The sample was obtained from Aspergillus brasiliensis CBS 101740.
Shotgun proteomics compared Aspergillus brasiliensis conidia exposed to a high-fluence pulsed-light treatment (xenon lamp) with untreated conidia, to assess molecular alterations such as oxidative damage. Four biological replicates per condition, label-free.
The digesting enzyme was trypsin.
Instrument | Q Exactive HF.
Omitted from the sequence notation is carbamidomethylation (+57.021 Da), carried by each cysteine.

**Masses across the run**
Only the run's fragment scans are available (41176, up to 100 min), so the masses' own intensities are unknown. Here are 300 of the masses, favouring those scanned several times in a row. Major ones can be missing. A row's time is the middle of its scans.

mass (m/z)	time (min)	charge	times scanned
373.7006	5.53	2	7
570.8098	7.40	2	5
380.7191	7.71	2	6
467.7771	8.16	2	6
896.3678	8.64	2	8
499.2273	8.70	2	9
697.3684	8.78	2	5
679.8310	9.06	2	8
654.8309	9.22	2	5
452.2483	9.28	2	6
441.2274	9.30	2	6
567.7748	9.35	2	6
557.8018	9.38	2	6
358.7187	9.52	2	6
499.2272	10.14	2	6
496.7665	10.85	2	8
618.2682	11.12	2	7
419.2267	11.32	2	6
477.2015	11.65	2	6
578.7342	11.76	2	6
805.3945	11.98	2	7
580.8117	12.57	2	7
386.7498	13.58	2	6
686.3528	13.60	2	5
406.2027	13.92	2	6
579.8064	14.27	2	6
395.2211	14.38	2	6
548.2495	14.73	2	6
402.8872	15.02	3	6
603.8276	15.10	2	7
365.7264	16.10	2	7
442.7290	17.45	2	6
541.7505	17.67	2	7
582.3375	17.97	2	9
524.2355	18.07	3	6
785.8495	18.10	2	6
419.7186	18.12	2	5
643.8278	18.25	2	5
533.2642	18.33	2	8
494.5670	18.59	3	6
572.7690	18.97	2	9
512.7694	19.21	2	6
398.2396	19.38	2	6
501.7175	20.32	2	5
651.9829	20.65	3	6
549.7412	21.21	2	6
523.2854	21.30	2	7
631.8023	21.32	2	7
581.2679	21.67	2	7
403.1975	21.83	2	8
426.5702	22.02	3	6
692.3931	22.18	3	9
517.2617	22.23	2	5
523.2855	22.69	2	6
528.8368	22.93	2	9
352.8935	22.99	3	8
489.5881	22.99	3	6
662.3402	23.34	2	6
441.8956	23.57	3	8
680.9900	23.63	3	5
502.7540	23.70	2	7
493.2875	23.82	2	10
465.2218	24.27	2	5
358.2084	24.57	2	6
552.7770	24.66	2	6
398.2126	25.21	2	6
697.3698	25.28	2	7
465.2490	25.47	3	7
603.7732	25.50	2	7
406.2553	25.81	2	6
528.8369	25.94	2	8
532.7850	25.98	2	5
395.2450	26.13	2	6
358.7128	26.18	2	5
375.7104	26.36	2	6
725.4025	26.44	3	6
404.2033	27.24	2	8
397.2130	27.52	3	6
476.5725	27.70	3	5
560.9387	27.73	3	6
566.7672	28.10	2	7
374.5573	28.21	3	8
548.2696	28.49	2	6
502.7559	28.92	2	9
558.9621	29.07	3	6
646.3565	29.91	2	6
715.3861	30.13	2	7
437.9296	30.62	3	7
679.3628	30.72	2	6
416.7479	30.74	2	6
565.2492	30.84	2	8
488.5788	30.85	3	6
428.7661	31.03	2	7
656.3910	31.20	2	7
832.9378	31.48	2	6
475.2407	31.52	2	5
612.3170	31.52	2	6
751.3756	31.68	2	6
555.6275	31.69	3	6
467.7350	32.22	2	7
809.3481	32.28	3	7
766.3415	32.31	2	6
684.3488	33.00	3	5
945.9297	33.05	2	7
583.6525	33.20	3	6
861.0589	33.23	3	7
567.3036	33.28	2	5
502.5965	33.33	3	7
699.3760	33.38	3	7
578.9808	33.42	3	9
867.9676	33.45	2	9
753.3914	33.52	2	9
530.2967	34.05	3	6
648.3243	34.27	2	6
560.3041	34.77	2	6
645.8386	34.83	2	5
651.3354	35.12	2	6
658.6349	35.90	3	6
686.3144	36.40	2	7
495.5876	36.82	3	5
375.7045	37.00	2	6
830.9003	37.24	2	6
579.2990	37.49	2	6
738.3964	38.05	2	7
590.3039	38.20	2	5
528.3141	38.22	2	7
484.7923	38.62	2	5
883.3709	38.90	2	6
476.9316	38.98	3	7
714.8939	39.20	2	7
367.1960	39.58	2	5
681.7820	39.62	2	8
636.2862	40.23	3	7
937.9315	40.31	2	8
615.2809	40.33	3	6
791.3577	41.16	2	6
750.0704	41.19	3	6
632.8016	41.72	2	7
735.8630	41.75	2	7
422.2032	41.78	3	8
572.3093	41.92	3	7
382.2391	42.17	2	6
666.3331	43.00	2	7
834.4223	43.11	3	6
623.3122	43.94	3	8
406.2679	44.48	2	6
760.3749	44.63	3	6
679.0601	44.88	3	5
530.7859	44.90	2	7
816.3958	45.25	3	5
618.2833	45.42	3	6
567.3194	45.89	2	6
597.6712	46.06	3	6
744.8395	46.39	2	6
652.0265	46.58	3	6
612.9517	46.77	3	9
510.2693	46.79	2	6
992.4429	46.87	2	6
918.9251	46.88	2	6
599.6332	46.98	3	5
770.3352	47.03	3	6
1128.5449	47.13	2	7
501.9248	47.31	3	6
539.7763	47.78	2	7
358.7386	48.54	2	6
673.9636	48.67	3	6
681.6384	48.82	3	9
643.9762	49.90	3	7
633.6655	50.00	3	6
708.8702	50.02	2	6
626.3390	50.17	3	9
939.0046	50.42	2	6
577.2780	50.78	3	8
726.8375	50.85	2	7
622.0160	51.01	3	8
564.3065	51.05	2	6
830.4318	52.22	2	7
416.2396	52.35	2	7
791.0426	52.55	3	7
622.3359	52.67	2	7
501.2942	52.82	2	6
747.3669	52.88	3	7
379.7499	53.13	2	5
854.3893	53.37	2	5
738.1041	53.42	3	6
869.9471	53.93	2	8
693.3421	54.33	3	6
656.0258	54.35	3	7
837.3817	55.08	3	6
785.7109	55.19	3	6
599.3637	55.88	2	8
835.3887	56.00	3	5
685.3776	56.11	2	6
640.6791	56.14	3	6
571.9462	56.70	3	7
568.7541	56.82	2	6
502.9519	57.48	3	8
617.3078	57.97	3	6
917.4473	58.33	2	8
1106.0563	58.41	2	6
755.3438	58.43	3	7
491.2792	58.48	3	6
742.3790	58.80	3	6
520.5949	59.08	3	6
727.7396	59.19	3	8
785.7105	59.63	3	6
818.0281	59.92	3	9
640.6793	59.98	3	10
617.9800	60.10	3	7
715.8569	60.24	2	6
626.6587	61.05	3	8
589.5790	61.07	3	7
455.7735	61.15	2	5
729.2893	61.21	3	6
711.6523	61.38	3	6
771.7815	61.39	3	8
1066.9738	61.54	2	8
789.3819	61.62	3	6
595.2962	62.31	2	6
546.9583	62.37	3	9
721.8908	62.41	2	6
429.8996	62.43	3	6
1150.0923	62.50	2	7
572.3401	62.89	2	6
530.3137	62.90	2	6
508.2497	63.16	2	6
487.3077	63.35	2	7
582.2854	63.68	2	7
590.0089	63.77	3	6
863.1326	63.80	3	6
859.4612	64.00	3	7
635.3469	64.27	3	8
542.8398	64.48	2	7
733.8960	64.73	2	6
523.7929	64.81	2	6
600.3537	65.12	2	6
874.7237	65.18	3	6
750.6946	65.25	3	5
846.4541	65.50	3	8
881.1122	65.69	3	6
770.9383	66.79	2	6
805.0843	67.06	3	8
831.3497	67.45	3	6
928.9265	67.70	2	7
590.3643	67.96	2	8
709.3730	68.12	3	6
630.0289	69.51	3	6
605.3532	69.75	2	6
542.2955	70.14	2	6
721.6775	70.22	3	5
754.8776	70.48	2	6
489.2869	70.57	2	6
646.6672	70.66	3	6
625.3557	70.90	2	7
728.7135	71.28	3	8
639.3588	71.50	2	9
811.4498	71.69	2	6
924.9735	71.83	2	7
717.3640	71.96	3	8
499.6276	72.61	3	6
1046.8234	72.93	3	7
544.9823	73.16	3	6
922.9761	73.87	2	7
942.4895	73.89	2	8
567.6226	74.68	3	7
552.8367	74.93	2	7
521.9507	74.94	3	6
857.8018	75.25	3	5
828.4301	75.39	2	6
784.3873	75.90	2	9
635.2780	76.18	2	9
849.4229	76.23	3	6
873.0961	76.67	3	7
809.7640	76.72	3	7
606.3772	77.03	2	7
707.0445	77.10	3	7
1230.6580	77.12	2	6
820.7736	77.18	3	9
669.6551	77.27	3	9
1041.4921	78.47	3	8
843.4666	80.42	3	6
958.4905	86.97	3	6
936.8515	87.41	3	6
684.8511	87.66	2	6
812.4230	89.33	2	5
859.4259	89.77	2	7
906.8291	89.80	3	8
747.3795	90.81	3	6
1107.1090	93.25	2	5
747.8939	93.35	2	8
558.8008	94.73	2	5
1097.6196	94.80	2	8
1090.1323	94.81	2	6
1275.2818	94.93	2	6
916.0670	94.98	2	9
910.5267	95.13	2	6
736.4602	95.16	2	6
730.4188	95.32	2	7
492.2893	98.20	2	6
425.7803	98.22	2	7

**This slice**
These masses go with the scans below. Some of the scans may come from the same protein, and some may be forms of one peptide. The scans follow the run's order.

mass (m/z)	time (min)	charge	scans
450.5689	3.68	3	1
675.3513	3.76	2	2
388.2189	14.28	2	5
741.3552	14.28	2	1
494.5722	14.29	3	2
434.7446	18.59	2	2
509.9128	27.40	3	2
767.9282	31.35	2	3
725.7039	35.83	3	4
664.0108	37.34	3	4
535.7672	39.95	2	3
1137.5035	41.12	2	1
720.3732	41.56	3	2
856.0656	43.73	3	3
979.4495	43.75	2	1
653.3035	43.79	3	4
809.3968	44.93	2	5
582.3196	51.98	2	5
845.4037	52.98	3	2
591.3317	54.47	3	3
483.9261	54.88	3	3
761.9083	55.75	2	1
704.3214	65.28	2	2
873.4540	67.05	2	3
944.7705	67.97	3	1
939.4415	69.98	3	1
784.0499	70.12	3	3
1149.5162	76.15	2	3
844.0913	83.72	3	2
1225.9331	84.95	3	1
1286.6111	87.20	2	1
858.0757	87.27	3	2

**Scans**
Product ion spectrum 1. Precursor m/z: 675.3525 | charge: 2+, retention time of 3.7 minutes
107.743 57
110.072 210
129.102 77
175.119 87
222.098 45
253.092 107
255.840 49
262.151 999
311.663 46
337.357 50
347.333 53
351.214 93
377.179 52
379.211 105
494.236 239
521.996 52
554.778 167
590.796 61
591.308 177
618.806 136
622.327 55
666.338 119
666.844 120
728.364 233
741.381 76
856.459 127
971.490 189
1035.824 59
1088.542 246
Assignment: LGAHDKHTLDSR (high)
Annotation: 175.12 [y1], 262.15 [y2], 377.18 [y3], 591.31 [y5], 728.36 [y6], 856.46 [y7], 971.49 [y8], 554.78 [y9++], 618.81 [y11++], 379.21 [b4], 494.24 [b5], 622.33 [b6], 311.66 [b6++], 1088.54 [b10], 741.38 [b7-H2O], 351.21 [a4], 666.34 [precursor-H2O++], 666.84 [precursor-NH3++], 253.09 [internal-HD], 110.07 [imm. H]

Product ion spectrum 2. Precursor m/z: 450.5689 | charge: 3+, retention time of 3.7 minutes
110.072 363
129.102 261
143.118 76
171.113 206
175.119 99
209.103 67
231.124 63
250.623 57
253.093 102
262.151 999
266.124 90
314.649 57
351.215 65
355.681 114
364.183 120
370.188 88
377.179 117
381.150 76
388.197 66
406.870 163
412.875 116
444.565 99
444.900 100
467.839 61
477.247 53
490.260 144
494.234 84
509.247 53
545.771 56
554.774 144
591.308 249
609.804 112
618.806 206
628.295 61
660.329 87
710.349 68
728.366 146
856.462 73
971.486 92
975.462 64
The same neutral mass as scan 1, at another charge and at about the same time. The peaks in common include that scan's y2, y3, y5, y6, y7, y8, y9++ and y11++.
Assignment: LGAHDKHTLDSR (high)
Annotation: 175.12 [y1], 262.15 [y2], 377.18 [y3], 490.26 [y4], 591.31 [y5], 728.37 [y6], 856.46 [y7], 971.49 [y8], 554.77 [y9++], 370.19 [y9+++], 618.81 [y11++], 412.88 [y11+++], 171.11 [b2], 494.23 [b5], 710.35 [y6-H2O], 355.68 [y6-H2O++], 477.25 [y8-H2O++], 545.77 [y9-H2O++], 609.80 [y11-H2O++], 143.12 [a2], 444.57 [precursor-H2O+++], 209.10 [internal-AH], 253.09 [internal-HD], 266.12 [internal-GAH], 381.15 [internal-GAHD], 110.07 [imm. H], 444.90 [precursor-H2O+++ isotope]

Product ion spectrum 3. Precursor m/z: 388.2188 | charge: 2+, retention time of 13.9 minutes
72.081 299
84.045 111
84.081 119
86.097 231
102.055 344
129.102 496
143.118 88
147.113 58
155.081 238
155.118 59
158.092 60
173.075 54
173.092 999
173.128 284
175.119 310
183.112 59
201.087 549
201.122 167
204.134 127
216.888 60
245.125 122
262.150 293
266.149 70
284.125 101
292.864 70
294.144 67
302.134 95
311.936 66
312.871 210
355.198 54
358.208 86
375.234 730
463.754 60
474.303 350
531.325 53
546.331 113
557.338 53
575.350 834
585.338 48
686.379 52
Assignment: AETVLSR (high)
Annotation: 175.12 [y1], 262.15 [y2], 375.23 [y3], 474.30 [y4], 575.35 [y5], 201.09 [b2], 302.13 [b3], 158.09 [y1-NH3], 245.13 [y2-NH3], 358.21 [y3-NH3], 557.34 [y5-H2O], 686.38 [y6-H2O], 284.13 [b3-H2O], 173.09 [a2], 173.13 [internal-TV-CO], 183.11 [internal-TV-H2O], 201.12 [internal-TV], 72.08 [imm. V], 84.05 [imm. E-H2O], 86.10 [imm. L/I], 102.06 [imm. E]

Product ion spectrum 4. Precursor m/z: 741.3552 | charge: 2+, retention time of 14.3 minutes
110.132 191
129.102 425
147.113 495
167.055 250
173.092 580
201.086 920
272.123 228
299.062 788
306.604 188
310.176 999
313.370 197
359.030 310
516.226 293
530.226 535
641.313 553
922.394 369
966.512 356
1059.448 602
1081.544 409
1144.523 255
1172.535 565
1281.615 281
Assignment: AEAEDSYRHIYK (fairly high)
Annotation: 147.11 [y1], 310.18 [y2], 966.51 [y7], 1081.54 [y8], 1281.62 [y10], 641.31 [y10++], 201.09 [b2], 272.12 [b3], 922.39 [b8], 1059.45 [b9], 530.23 [b9++], 1172.54 [b10], 129.10 [y1-H2O], 173.09 [a2]

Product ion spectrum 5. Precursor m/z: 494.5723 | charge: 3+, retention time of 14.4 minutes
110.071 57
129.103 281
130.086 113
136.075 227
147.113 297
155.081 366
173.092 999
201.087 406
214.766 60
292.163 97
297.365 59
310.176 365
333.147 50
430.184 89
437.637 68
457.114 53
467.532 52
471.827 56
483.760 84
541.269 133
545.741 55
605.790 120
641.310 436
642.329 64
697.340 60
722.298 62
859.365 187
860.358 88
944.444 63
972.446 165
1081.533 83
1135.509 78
Same neutral mass as scan 4, in a different charge state and at about the same time. Shared peaks include that scan's b2, y1, y2, y8 and y10++.
Assignment: AEAEDSYRHIYK (high)
Annotation: 147.11 [y1], 310.18 [y2], 483.76 [y7++], 1081.53 [y8], 541.27 [y8++], 605.79 [y9++], 641.31 [y10++], 201.09 [b2], 129.10 [y1-H2O], 130.09 [y1-NH3], 292.16 [y2-H2O], 173.09 [a2], 110.07 [imm. H], 136.08 [imm. Y]

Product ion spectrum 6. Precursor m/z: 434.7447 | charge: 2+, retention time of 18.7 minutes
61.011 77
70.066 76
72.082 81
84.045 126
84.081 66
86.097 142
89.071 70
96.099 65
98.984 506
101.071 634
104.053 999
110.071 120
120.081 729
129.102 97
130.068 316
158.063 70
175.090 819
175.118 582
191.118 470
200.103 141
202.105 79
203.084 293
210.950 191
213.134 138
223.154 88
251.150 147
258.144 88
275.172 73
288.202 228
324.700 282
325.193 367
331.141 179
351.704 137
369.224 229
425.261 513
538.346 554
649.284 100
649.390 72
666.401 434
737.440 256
Assignment: MAQLHLR (high)
Annotation: 175.12 [y1], 288.20 [y2], 425.26 [y3], 538.35 [y4], 666.40 [y5], 737.44 [y6], 369.22 [y6++], 203.08 [b2], 331.14 [b3], 325.19 [y5-NH3++], 175.09 [a2], 200.10 [internal-AQ], 223.15 [internal-LH-CO], 251.15 [internal-LH], 84.05 [imm. Q-NH3], 86.10 [imm. L/I], 101.07 [imm. Q], 104.05 [imm. M], 110.07 [imm. H]

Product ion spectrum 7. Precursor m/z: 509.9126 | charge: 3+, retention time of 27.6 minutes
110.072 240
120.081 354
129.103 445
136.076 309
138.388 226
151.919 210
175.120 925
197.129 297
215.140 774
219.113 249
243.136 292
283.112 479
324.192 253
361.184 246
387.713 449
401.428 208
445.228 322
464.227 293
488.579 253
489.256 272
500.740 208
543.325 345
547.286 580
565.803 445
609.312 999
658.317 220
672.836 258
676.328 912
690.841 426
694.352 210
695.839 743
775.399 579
Assignment: M(ox)YSLQDNIESRR (high)
Annotation: 175.12 [y1], 547.29 [y4], 387.71 [y6++], 445.23 [y7++], 565.80 [y9++], 609.31 [y10++], 690.84 [y11++], 500.74 [y8-NH3++], 283.11 [a2], 488.58 [precursor-CH4SO+++], 136.08 [imm. Y]

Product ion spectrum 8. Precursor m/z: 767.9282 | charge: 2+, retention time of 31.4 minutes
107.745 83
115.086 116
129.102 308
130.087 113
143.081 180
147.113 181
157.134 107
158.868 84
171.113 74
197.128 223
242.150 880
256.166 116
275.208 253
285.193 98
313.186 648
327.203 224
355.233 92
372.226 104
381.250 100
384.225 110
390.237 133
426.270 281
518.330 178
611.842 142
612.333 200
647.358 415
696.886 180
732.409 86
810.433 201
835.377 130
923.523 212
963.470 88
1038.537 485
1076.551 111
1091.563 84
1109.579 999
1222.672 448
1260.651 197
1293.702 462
Assignment: AAVALADLYEKDKK (high)
Annotation: 147.11 [y1], 275.21 [y2], 390.24 [y3], 518.33 [y4], 810.43 [y6], 923.52 [y7], 1038.54 [y8], 1109.58 [y9], 1222.67 [y10], 611.84 [y10++], 1293.70 [y11], 647.36 [y11++], 696.89 [y12++], 732.41 [y13++], 143.08 [b2], 242.15 [b3], 313.19 [b4], 426.27 [b5], 612.33 [b7], 1260.65 [b12], 129.10 [y1-H2O], 130.09 [y1-NH3], 372.23 [y3-H2O], 1091.56 [y9-H2O], 115.09 [a2], 285.19 [a4], 171.11 [internal-AV], 256.17 [internal-ALA], 355.23 [internal-AVAL]

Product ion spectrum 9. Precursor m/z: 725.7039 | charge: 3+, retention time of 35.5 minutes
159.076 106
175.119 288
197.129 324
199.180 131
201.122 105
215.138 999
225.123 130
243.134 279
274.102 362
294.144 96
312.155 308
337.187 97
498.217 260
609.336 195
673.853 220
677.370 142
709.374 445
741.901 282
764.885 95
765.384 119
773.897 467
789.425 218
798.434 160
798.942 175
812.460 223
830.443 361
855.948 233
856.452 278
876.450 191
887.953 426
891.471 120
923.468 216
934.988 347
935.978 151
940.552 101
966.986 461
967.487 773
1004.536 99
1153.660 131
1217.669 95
Assignment: ELSADLEAEGGVKSPEM(ox)LKR (high)
Annotation: 175.12 [y1], 789.43 [y6], 876.45 [y7], 1217.67 [y11], 609.34 [y11++], 673.85 [y12++], 709.37 [y13++], 773.90 [y14++], 830.44 [y15++], 887.95 [y16++], 923.47 [y17++], 966.99 [y18++], 243.13 [b2], 812.46 [y7-CH4SO], 940.55 [y8-CH4SO], 1153.66 [y11-CH4SO], 741.90 [y14-CH4SO++], 764.89 [y14-H2O++], 765.38 [y14-NH3++], 798.43 [y15-CH4SO++], 855.95 [y16-CH4SO++], 891.47 [y17-CH4SO++], 934.99 [y18-CH4SO++], 225.12 [b2-H2O], 312.16 [b3-H2O], 498.22 [b5-H2O], 215.14 [a2], 159.08 [internal-SA], 201.12 [internal-LS], 274.10 [internal-SAD], 798.94 [y15-CH4SO++ isotope], 856.45 [y16-CH4SO++ isotope], 967.49 [y18++ isotope]

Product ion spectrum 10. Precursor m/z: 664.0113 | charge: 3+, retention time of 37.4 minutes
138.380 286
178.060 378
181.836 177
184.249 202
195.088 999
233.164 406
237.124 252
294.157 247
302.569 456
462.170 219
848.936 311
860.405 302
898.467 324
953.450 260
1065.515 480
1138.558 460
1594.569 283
Assignment: GHVTAATTLGKDICYNLR (low)
Annotation: 953.45 [y7], 1138.56 [y9], 848.94 [y15++], 898.47 [y16++], 195.09 [b2], 294.16 [b3]

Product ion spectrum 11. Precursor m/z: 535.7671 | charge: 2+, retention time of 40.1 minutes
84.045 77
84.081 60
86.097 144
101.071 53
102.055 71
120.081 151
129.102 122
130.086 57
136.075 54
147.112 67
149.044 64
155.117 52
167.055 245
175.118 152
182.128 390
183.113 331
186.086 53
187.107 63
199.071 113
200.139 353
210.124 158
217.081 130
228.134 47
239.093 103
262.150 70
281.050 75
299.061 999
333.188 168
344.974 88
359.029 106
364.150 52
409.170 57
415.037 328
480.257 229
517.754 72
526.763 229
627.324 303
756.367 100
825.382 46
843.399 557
Assignment: QVSEFFASR (high)
Annotation: 175.12 [y1], 262.15 [y2], 333.19 [y3], 480.26 [y4], 627.32 [y5], 756.37 [y6], 843.40 [y7], 228.13 [b2], 825.38 [y7-H2O], 210.12 [b2-H2O], 101.07 [a1], 200.14 [a2], 526.76 [precursor-H2O++], 364.15 [internal-SEF], 84.05 [imm. E-H2O], 102.06 [imm. E], 120.08 [imm. F]

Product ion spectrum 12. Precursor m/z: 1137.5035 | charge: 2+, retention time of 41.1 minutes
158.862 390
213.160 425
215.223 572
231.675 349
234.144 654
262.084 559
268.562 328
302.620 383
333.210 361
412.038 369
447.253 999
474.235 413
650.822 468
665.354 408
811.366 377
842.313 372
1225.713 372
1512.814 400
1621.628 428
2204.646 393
Assignment: LVNM(ox)YQENDQNDEAFNVSK (fairly high)
Annotation: 234.14 [y2], 333.21 [y3], 447.25 [y4], 665.35 [y6], 213.16 [b2], 474.24 [b4]

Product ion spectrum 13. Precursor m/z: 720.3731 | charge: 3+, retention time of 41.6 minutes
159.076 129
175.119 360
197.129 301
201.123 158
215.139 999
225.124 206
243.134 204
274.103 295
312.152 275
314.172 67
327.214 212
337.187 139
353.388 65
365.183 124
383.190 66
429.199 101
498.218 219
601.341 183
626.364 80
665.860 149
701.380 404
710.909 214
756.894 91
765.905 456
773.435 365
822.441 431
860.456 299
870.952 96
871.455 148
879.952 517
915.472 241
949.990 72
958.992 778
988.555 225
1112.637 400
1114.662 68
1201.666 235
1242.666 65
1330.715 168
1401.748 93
Compared with scan 9, this peptide measures about 15.99 Da lighter. Recurring here: scan 9's b2 and y1. Moved by the same mass, divided by the ion's charge: scan 9's y6 to 773.44, y7 to 860.46, y11 to 1201.67, y11++ to 601.34, y12++ to 665.86.
Assignment: ELSADLEAEGGVKSPEMLKR (high)
Annotation: 175.12 [y1], 773.44 [y6], 860.46 [y7], 988.56 [y8], 1201.67 [y11], 601.34 [y11++], 1330.72 [y12], 665.86 [y12++], 1401.75 [y13], 701.38 [y13++], 765.91 [y14++], 822.44 [y15++], 879.95 [y16++], 915.47 [y17++], 958.99 [y18++], 243.13 [b2], 756.89 [y14-H2O++], 870.95 [y16-H2O++], 871.46 [y16-NH3++], 949.99 [y18-H2O++], 225.12 [b2-H2O], 312.15 [b3-H2O], 383.19 [b4-H2O], 498.22 [b5-H2O], 215.14 [a2], 159.08 [internal-SA], 201.12 [internal-LS], 274.10 [internal-SAD], 314.17 [internal-LEA], 429.20 [internal-ADLE]

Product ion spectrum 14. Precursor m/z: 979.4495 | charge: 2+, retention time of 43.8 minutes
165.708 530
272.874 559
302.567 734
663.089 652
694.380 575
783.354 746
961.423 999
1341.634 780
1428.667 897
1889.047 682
Assignment: TYGAHSSETMQAADFLTK (low)
Annotation: 694.38 [y6], 1341.63 [y12], 1428.67 [y13], 783.35 [y14++]

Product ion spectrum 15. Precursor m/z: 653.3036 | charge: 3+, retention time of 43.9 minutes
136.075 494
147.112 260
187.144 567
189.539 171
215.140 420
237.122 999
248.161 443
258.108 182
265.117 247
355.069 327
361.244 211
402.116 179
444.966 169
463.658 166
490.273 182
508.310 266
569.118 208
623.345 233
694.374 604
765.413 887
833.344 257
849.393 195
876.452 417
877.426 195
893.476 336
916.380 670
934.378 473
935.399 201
Assignment: TYGAHSSETMQAADFLTK (high)
Annotation: 147.11 [y1], 248.16 [y2], 361.24 [y3], 508.31 [y4], 623.35 [y5], 694.37 [y6], 765.41 [y7], 893.48 [y8], 265.12 [b2], 833.34 [b8], 934.38 [b9], 876.45 [y8-NH3], 916.38 [b9-H2O], 237.12 [a2], 187.14 [internal-LT-CO], 215.14 [internal-LT], 258.11 [internal-AAD], 136.08 [imm. Y]

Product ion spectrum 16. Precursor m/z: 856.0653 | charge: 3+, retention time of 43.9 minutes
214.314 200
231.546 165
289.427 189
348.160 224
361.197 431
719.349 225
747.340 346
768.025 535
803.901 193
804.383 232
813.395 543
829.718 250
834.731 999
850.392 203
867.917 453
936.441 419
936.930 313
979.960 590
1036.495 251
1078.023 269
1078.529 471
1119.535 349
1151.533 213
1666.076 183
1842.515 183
Assignment: SIM(ox)M(ox)LSHQLSTQCIREEEWR (fairly high)
Annotation: 361.20 [y2], 747.34 [y11++], 803.90 [y12++], 867.92 [y13++], 936.44 [y14++], 979.96 [y15++], 1036.50 [y16++], 348.16 [b3], 834.73 [precursor-CH4SO+++], 850.39 [precursor-NH3+++]

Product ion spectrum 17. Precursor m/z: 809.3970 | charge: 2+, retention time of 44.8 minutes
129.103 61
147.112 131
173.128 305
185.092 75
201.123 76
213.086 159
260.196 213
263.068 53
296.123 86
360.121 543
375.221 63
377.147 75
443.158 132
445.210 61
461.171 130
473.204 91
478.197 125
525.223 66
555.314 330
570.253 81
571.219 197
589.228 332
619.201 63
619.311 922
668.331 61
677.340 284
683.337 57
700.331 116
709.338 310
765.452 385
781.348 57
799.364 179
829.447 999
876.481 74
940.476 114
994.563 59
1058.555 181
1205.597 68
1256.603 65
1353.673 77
Assignment: SLPDM(ox)TQPLPM(ox)DIK (high)
Annotation: 147.11 [y1], 260.20 [y2], 375.22 [y3], 619.31 [y5], 829.45 [y7], 1058.56 [y9], 1205.60 [y10], 709.34 [y12++], 201.12 [b2], 129.10 [y1-H2O], 555.31 [y5-CH4SO], 765.45 [y7-CH4SO], 940.48 [y8-NH3], 1353.67 [y12-CH4SO], 677.34 [y12-CH4SO++], 700.33 [y12-H2O++], 173.13 [a2], 185.09 [internal-PD-CO], 213.09 [internal-PD], 263.07 [internal-DM(ox)], 360.12 [internal-PDM(ox)], 377.15 [internal-M(ox)TQ], 461.17 [internal-PDM(ox)T], 473.20 [internal-LPDM(ox)], 589.23 [internal-PDM(ox)TQ], 683.34 [internal-PLPM(ox)DI]

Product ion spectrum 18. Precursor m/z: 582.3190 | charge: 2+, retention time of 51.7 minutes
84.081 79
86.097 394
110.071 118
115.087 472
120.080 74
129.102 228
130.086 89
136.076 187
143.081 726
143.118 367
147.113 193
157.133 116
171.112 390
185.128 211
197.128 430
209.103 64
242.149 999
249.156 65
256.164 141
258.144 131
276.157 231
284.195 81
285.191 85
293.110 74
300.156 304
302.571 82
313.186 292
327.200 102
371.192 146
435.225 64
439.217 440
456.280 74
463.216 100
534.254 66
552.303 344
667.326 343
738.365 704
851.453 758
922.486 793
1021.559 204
Relative to scan 8, this peptide measures about 371.22 Da lighter. The peaks in common include that scan's b2, b3, b4 and y1. Shifted by that mass: scan 8's y6 to 439.22 (y3 here), y7 to 552.30 (y4 here), y8 to 667.33 (y5 here), y9 to 738.37 (y6 here), y10 to 851.45 (y7 here).
Assignment: AAVALADLYEK (high)
Annotation: 147.11 [y1], 276.16 [y2], 439.22 [y3], 552.30 [y4], 667.33 [y5], 738.37 [y6], 851.45 [y7], 922.49 [y8], 1021.56 [y9], 143.08 [b2], 242.15 [b3], 313.19 [b4], 129.10 [y1-H2O], 130.09 [y1-NH3], 258.14 [y2-H2O], 115.09 [a2], 285.19 [a4], 143.12 [internal-AV-CO], 157.13 [internal-AL-CO], 171.11 [internal-AV], 185.13 [internal-AL], 256.16 [internal-ALA], 284.20 [internal-VAL], 293.11 [internal-YE], 300.16 [internal-LAD], 371.19 [internal-ALAD], 463.22 [internal-ADLY], 84.08 [imm. K-NH3], 86.10 [imm. L/I], 136.08 [imm. Y]

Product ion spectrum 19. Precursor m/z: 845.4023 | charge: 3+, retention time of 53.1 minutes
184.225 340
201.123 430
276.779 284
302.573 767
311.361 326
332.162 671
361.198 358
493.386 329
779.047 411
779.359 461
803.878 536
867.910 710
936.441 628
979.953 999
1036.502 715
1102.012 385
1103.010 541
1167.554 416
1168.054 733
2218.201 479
Compared with scan 16, this peptide measures about 31.99 Da lighter. Recurring here: that scan's y2, y13++, y14++, y15++ and y16++.
Assignment: SIMMLSHQLSTQCIREEEWR (fairly high)
Annotation: 361.20 [y2], 803.88 [y12++], 867.91 [y13++], 936.44 [y14++], 979.95 [y15++], 1036.50 [y16++], 1102.01 [y17++], 1167.55 [y18++], 201.12 [b2], 332.16 [b3], 1168.05 [y18++ isotope]

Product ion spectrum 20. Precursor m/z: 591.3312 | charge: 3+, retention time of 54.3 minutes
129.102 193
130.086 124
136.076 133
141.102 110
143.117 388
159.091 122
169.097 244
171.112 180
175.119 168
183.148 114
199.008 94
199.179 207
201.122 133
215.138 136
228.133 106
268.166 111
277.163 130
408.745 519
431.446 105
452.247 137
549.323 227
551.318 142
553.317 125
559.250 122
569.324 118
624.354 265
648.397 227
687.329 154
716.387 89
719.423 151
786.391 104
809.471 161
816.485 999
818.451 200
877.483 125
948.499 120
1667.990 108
Assignment: ASITADQVAVPAVTTVTK (fairly high)
Annotation: 549.32 [y5], 648.40 [y6], 719.42 [y7], 816.49 [y8], 408.75 [y8++], 687.33 [b7], 786.39 [b8], 129.10 [y1-H2O], 130.09 [y1-NH3], 268.17 [internal-AVP], 569.32 [internal-PAVTTV]

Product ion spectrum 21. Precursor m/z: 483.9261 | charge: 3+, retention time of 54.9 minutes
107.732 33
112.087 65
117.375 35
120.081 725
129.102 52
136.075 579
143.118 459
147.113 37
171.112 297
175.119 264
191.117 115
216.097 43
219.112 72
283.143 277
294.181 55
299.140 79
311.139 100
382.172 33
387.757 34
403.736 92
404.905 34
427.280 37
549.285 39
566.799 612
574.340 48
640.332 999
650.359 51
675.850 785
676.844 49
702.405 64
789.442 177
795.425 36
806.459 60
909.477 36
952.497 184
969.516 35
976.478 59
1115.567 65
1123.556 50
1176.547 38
Assignment: VAFYYSQFLRR (high)
Annotation: 175.12 [y1], 806.46 [y6], 403.74 [y6++], 969.52 [y7], 566.80 [y8++], 640.33 [y9++], 675.85 [y10++], 171.11 [b2], 427.28 [y3-NH3], 574.34 [y4-NH3], 702.41 [y5-NH3], 789.44 [y6-NH3], 952.50 [y7-NH3], 1115.57 [y8-NH3], 143.12 [a2], 191.12 [internal-AF-CO], 216.10 [internal-SQ], 219.11 [internal-AF], 283.14 [internal-FY-CO], 311.14 [internal-FY], 112.09 [imm. R-NH3], 120.08 [imm. F], 136.08 [imm. Y]

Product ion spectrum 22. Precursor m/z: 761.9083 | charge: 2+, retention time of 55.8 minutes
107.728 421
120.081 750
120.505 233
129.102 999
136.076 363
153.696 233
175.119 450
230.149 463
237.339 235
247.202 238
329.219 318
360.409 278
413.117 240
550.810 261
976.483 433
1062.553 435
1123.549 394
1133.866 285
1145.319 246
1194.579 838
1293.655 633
Assignment: TKVAFYYSQFLR (fairly high)
Annotation: 175.12 [y1], 976.48 [y7], 1123.55 [y8], 1194.58 [y9], 1293.66 [y10], 230.15 [b2], 329.22 [b3], 120.08 [imm. F], 136.08 [imm. Y]

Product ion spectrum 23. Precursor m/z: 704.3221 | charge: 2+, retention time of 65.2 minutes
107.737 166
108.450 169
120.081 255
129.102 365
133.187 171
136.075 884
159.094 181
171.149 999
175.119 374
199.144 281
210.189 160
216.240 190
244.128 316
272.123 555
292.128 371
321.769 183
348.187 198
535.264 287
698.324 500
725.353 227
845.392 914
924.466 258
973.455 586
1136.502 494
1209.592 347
Assignment: DGVYQFYSLCR (high)
Annotation: 175.12 [y1], 535.26 [y4], 698.32 [y5], 845.39 [y6], 973.46 [y7], 1136.50 [y8], 272.12 [b3], 244.13 [a3], 292.13 [internal-YQ], 120.08 [imm. F], 136.08 [imm. Y]

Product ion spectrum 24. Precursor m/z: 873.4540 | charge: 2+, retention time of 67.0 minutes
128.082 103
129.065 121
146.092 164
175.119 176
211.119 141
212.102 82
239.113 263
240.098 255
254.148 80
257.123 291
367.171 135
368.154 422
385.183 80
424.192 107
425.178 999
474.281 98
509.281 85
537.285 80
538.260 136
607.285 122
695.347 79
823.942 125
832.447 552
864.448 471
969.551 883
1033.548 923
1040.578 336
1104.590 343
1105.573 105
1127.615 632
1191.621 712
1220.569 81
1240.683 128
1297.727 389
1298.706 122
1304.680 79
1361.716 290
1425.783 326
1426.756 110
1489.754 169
Assignment: QQQGLSAPTTLM(ox)WLR (high)
Annotation: 175.12 [y1], 474.28 [y3], 1033.55 [y8], 1104.59 [y9], 1191.62 [y10], 1304.68 [y11], 1361.72 [y12], 1489.75 [y13], 257.12 [b2], 385.18 [b3], 969.55 [y8-CH4SO], 1127.62 [y10-CH4SO], 1297.73 [y12-CH4SO], 1425.78 [y13-CH4SO], 239.11 [b2-H2O], 240.10 [b2-NH3], 367.17 [b3-H2O], 368.15 [b3-NH3], 424.19 [b4-H2O], 425.18 [b4-NH3], 537.29 [b5-H2O], 538.26 [b5-NH3], 695.35 [b7-H2O], 864.45 [precursor-H2O++]

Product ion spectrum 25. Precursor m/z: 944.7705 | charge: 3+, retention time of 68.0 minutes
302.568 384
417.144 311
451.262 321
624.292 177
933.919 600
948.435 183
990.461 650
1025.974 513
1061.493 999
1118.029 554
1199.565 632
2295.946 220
Assignment: DATM(ox)YLAALCASSDRHSSEAIDLYR (fairly high)
Annotation: 451.26 [y3], 990.46 [y17++], 1025.97 [y18++], 1061.49 [y19++], 1118.03 [y20++], 1199.57 [y21++], 417.14 [b4-H2O], 948.44 [b9-H2O]

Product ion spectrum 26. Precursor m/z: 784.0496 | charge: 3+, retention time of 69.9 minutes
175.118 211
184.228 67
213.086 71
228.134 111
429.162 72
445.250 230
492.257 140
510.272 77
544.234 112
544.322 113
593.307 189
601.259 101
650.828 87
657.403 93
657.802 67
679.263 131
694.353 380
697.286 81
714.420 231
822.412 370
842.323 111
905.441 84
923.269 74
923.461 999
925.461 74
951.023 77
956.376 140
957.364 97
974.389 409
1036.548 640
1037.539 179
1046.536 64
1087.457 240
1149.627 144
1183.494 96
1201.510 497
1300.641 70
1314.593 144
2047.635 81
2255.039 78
Assignment: ESLHDDYNLNIITQTTSMVR (high)
Annotation: 175.12 [y1], 492.26 [y4], 593.31 [y5], 694.35 [y6], 822.41 [y7], 923.46 [y8], 1036.55 [y9], 1149.63 [y10], 974.39 [b8], 1087.46 [b9], 544.23 [b9++], 1201.51 [b10], 601.26 [b10++], 1314.59 [b11], 657.80 [b11++], 905.44 [y8-H2O], 679.26 [b6-H2O], 842.32 [b7-H2O], 956.38 [b8-H2O], 957.36 [b8-NH3], 1183.49 [b10-H2O], 228.13 [internal-NL]

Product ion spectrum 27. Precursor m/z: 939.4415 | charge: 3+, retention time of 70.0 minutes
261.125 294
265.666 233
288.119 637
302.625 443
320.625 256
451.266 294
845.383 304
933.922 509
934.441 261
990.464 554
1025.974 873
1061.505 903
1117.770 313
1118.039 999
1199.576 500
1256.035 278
Against scan 25, this peptide measures about 15.99 Da lighter. Shared peaks include scan 25's y3, y17++, y18++, y19++, y20++ and y21++.
Assignment: DATMYLAALCASSDRHSSEAIDLYR (fairly high)
Annotation: 451.27 [y3], 933.92 [y16++], 990.46 [y17++], 1025.97 [y18++], 1061.51 [y19++], 1118.04 [y20++], 1199.58 [y21++], 288.12 [b3]

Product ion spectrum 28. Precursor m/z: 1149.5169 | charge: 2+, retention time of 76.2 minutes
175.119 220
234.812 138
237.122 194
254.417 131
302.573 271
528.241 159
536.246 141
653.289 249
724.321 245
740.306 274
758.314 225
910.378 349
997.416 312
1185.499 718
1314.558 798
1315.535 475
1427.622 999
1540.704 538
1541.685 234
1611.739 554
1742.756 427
Assignment: TYAGYMAILESTSGEAGYEER (high)
Annotation: 175.12 [y1], 653.29 [y5], 724.32 [y6], 910.38 [y8], 997.42 [y9], 1185.50 [y11], 1427.62 [y13], 1540.70 [y14], 1611.74 [y15], 758.31 [b7], 740.31 [b7-H2O], 237.12 [a2]

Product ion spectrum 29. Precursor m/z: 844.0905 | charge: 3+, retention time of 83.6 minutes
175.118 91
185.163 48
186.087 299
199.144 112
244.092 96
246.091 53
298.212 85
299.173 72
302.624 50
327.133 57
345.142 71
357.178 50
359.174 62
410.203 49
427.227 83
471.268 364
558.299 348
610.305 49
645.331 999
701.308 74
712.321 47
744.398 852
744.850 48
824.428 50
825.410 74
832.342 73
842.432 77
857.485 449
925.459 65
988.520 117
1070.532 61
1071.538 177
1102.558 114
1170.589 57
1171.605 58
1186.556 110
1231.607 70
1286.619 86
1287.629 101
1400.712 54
Assignment: GQLGASNTITQDLENMLVSSPAAGR (high)
Annotation: 175.12 [y1], 471.27 [y5], 558.30 [y6], 645.33 [y7], 744.40 [y8], 857.49 [y9], 988.52 [y10], 1102.56 [y11], 1231.61 [y12], 186.09 [b2], 299.17 [b3], 427.23 [b5], 842.43 [b9], 1071.54 [b11], 1186.56 [b12], 410.20 [b5-NH3], 712.32 [b8-NH3], 824.43 [b9-H2O], 825.41 [b9-NH3], 925.46 [b10-H2O], 244.09 [internal-QD], 246.09 [internal-NM], 345.14 [internal-TQD], 357.18 [internal-QDL], 359.17 [internal-NML]

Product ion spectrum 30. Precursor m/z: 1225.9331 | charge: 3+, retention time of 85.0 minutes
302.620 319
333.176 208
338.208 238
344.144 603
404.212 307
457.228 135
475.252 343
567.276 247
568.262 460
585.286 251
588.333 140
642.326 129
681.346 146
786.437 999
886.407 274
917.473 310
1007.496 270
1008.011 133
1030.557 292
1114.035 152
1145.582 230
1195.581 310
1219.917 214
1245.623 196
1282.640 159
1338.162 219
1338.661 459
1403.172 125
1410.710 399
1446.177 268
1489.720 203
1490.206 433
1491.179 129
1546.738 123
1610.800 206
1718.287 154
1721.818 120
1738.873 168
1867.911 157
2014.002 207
Assignment: QILDDLSSEGEVYNVFQQSLAGHDLMPTLAAGEK (high)
Annotation: 333.18 [y3], 404.21 [y4], 475.25 [y5], 588.33 [y6], 786.44 [y8], 917.47 [y9], 1030.56 [y10], 1145.58 [y11], 1282.64 [y12], 1410.71 [y14], 1610.80 [y16], 1738.87 [y17], 2014.00 [y19], 1007.50 [y19++], 1195.58 [y22++], 1338.16 [y25++], 1489.72 [y28++], 585.29 [b5], 338.21 [b3-NH3], 567.28 [b5-H2O], 568.26 [b5-NH3], 681.35 [b6-NH3], 1219.92 [precursor-H2O+++], 344.14 [internal-LDD], 457.23 [internal-ILDD], 1338.66 [y25++ isotope]

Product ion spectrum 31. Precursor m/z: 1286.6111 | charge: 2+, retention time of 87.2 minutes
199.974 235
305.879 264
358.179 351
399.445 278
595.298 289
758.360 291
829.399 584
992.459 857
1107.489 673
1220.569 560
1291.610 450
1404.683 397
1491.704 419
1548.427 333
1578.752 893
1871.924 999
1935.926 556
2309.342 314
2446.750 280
Assignment: FSSDLSPLM(ox)SSLALDYAYCIFR (high)
Annotation: 595.30 [y4], 758.36 [y5], 829.40 [y6], 992.46 [y7], 1107.49 [y8], 1220.57 [y9], 1291.61 [y10], 1404.68 [y11], 1491.70 [y12], 1578.75 [y13], 1935.93 [y16], 1871.92 [y16-CH4SO], 358.18 [internal-PLM(ox)]

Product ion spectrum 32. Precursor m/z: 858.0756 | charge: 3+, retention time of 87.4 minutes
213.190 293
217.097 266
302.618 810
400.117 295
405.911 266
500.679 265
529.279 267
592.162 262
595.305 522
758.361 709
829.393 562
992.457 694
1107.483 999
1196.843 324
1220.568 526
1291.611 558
The same neutral mass as scan 31, at another charge and at about the same time. Recurring here: scan 31's y4, y5, y6, y7, y8, y9 and y10.
Assignment: FSSDLSPLM(ox)SSLALDYAYCIFR (fairly high)
Annotation: 595.31 [y4], 758.36 [y5], 829.39 [y6], 992.46 [y7], 1107.48 [y8], 1220.57 [y9], 1291.61 [y10], 217.10 [b2-H2O]

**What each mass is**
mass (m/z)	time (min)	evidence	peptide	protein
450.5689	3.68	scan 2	LGAHDKHTLDSR	Nephrocystin 3-like N-terminal domain-containing protein (A0A1L9U5M6)
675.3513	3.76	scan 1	LGAHDKHTLDSR	Nephrocystin 3-like N-terminal domain-containing protein (A0A1L9U5M6)
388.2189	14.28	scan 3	AETVLSR	Nephrocystin 3-like N-terminal domain-containing protein (A0A1L9U5M6)
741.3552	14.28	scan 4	AEAEDSYRHIYK	Nephrocystin 3-like N-terminal domain-containing protein (A0A1L9U5M6)
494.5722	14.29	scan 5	AEAEDSYRHIYK	Nephrocystin 3-like N-terminal domain-containing protein (A0A1L9U5M6)
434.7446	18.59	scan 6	MAQLHLR	Nephrocystin 3-like N-terminal domain-containing protein (A0A1L9U5M6)
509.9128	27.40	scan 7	M(ox)YSLQDNIESRR	Nephrocystin 3-like N-terminal domain-containing protein (A0A1L9U5M6)
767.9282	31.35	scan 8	AAVALADLYEKDKK	Nephrocystin 3-like N-terminal domain-containing protein (A0A1L9U5M6)
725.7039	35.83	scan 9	ELSADLEAEGGVKSPEM(ox)LKR	Nephrocystin 3-like N-terminal domain-containing protein (A0A1L9U5M6)
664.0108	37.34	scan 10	GHVTAATTLGKDICYNLR (uncertain)	Nephrocystin 3-like N-terminal domain-containing protein (A0A1L9U5M6), if the peptide is right
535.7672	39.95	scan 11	QVSEFFASR	Nephrocystin 3-like N-terminal domain-containing protein (A0A1L9U5M6)
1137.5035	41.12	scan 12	LVNM(ox)YQENDQNDEAFNVSK	Nephrocystin 3-like N-terminal domain-containing protein (A0A1L9U5M6)
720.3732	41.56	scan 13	ELSADLEAEGGVKSPEMLKR	Nephrocystin 3-like N-terminal domain-containing protein (A0A1L9U5M6)
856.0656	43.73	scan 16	SIM(ox)M(ox)LSHQLSTQCIREEEWR	Nephrocystin 3-like N-terminal domain-containing protein (A0A1L9U5M6)
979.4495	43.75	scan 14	TYGAHSSETMQAADFLTK (uncertain)	Nephrocystin 3-like N-terminal domain-containing protein (A0A1L9U5M6), if the peptide is right
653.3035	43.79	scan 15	TYGAHSSETMQAADFLTK	Nephrocystin 3-like N-terminal domain-containing protein (A0A1L9U5M6)
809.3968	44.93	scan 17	SLPDM(ox)TQPLPM(ox)DIK	Nephrocystin 3-like N-terminal domain-containing protein (A0A1L9U5M6)
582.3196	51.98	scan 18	AAVALADLYEK	Nephrocystin 3-like N-terminal domain-containing protein (A0A1L9U5M6)
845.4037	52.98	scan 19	SIMMLSHQLSTQCIREEEWR	Nephrocystin 3-like N-terminal domain-containing protein (A0A1L9U5M6)
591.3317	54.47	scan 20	ASITADQVAVPAVTTVTK	Nephrocystin 3-like N-terminal domain-containing protein (A0A1L9U5M6)
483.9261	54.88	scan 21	VAFYYSQFLRR	Nephrocystin 3-like N-terminal domain-containing protein (A0A1L9U5M6)
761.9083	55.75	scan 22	TKVAFYYSQFLR	Nephrocystin 3-like N-terminal domain-containing protein (A0A1L9U5M6)
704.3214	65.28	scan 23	DGVYQFYSLCR	Nephrocystin 3-like N-terminal domain-containing protein (A0A1L9U5M6)
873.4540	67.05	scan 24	QQQGLSAPTTLM(ox)WLR	Nephrocystin 3-like N-terminal domain-containing protein (A0A1L9U5M6)
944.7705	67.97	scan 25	DATM(ox)YLAALCASSDRHSSEAIDLYR	Nephrocystin 3-like N-terminal domain-containing protein (A0A1L9U5M6)
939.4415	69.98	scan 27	DATMYLAALCASSDRHSSEAIDLYR	Nephrocystin 3-like N-terminal domain-containing protein (A0A1L9U5M6)
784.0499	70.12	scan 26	ESLHDDYNLNIITQTTSMVR	Nephrocystin 3-like N-terminal domain-containing protein (A0A1L9U5M6)
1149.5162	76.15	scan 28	TYAGYMAILESTSGEAGYEER	Nephrocystin 3-like N-terminal domain-containing protein (A0A1L9U5M6)
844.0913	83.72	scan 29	GQLGASNTITQDLENMLVSSPAAGR	Nephrocystin 3-like N-terminal domain-containing protein (A0A1L9U5M6)
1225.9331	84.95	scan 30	QILDDLSSEGEVYNVFQQSLAGHDLMPTLAAGEK	Nephrocystin 3-like N-terminal domain-containing protein (A0A1L9U5M6)
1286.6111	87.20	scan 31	FSSDLSPLM(ox)SSLALDYAYCIFR	Nephrocystin 3-like N-terminal domain-containing protein (A0A1L9U5M6)
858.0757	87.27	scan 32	FSSDLSPLM(ox)SSLALDYAYCIFR	Nephrocystin 3-like N-terminal domain-containing protein (A0A1L9U5M6)

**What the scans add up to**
- Scans 1, 2, 3, 4, 5, 6, 7, 8, 9, 11, 12, 13, 15, 16, 17, 18, 19, 20, 21, 22, 23, 24, 25, 26, 27, 28, 29, 30, 31 and 32: 24 peptides of Nephrocystin 3-like N-terminal domain-containing protein (ASPBRDRAFT_162737, A0A1L9U5M6). These scans cover residues 780-804, 840-858, 867-884, 937-943, 963-975, 988-1007, 1101-1120, 1146-1167, 1184-1201, 1222-1242, 1256-1267, 1282-1295, 1331-1351, 1375-1399, 1416-1429, 1432-1438, 1459-1473, 1478-1489, 1579-1612, 1651-1661 and 1663-1682 of its 2001 residues. Scans 10 and 14 may belong here too.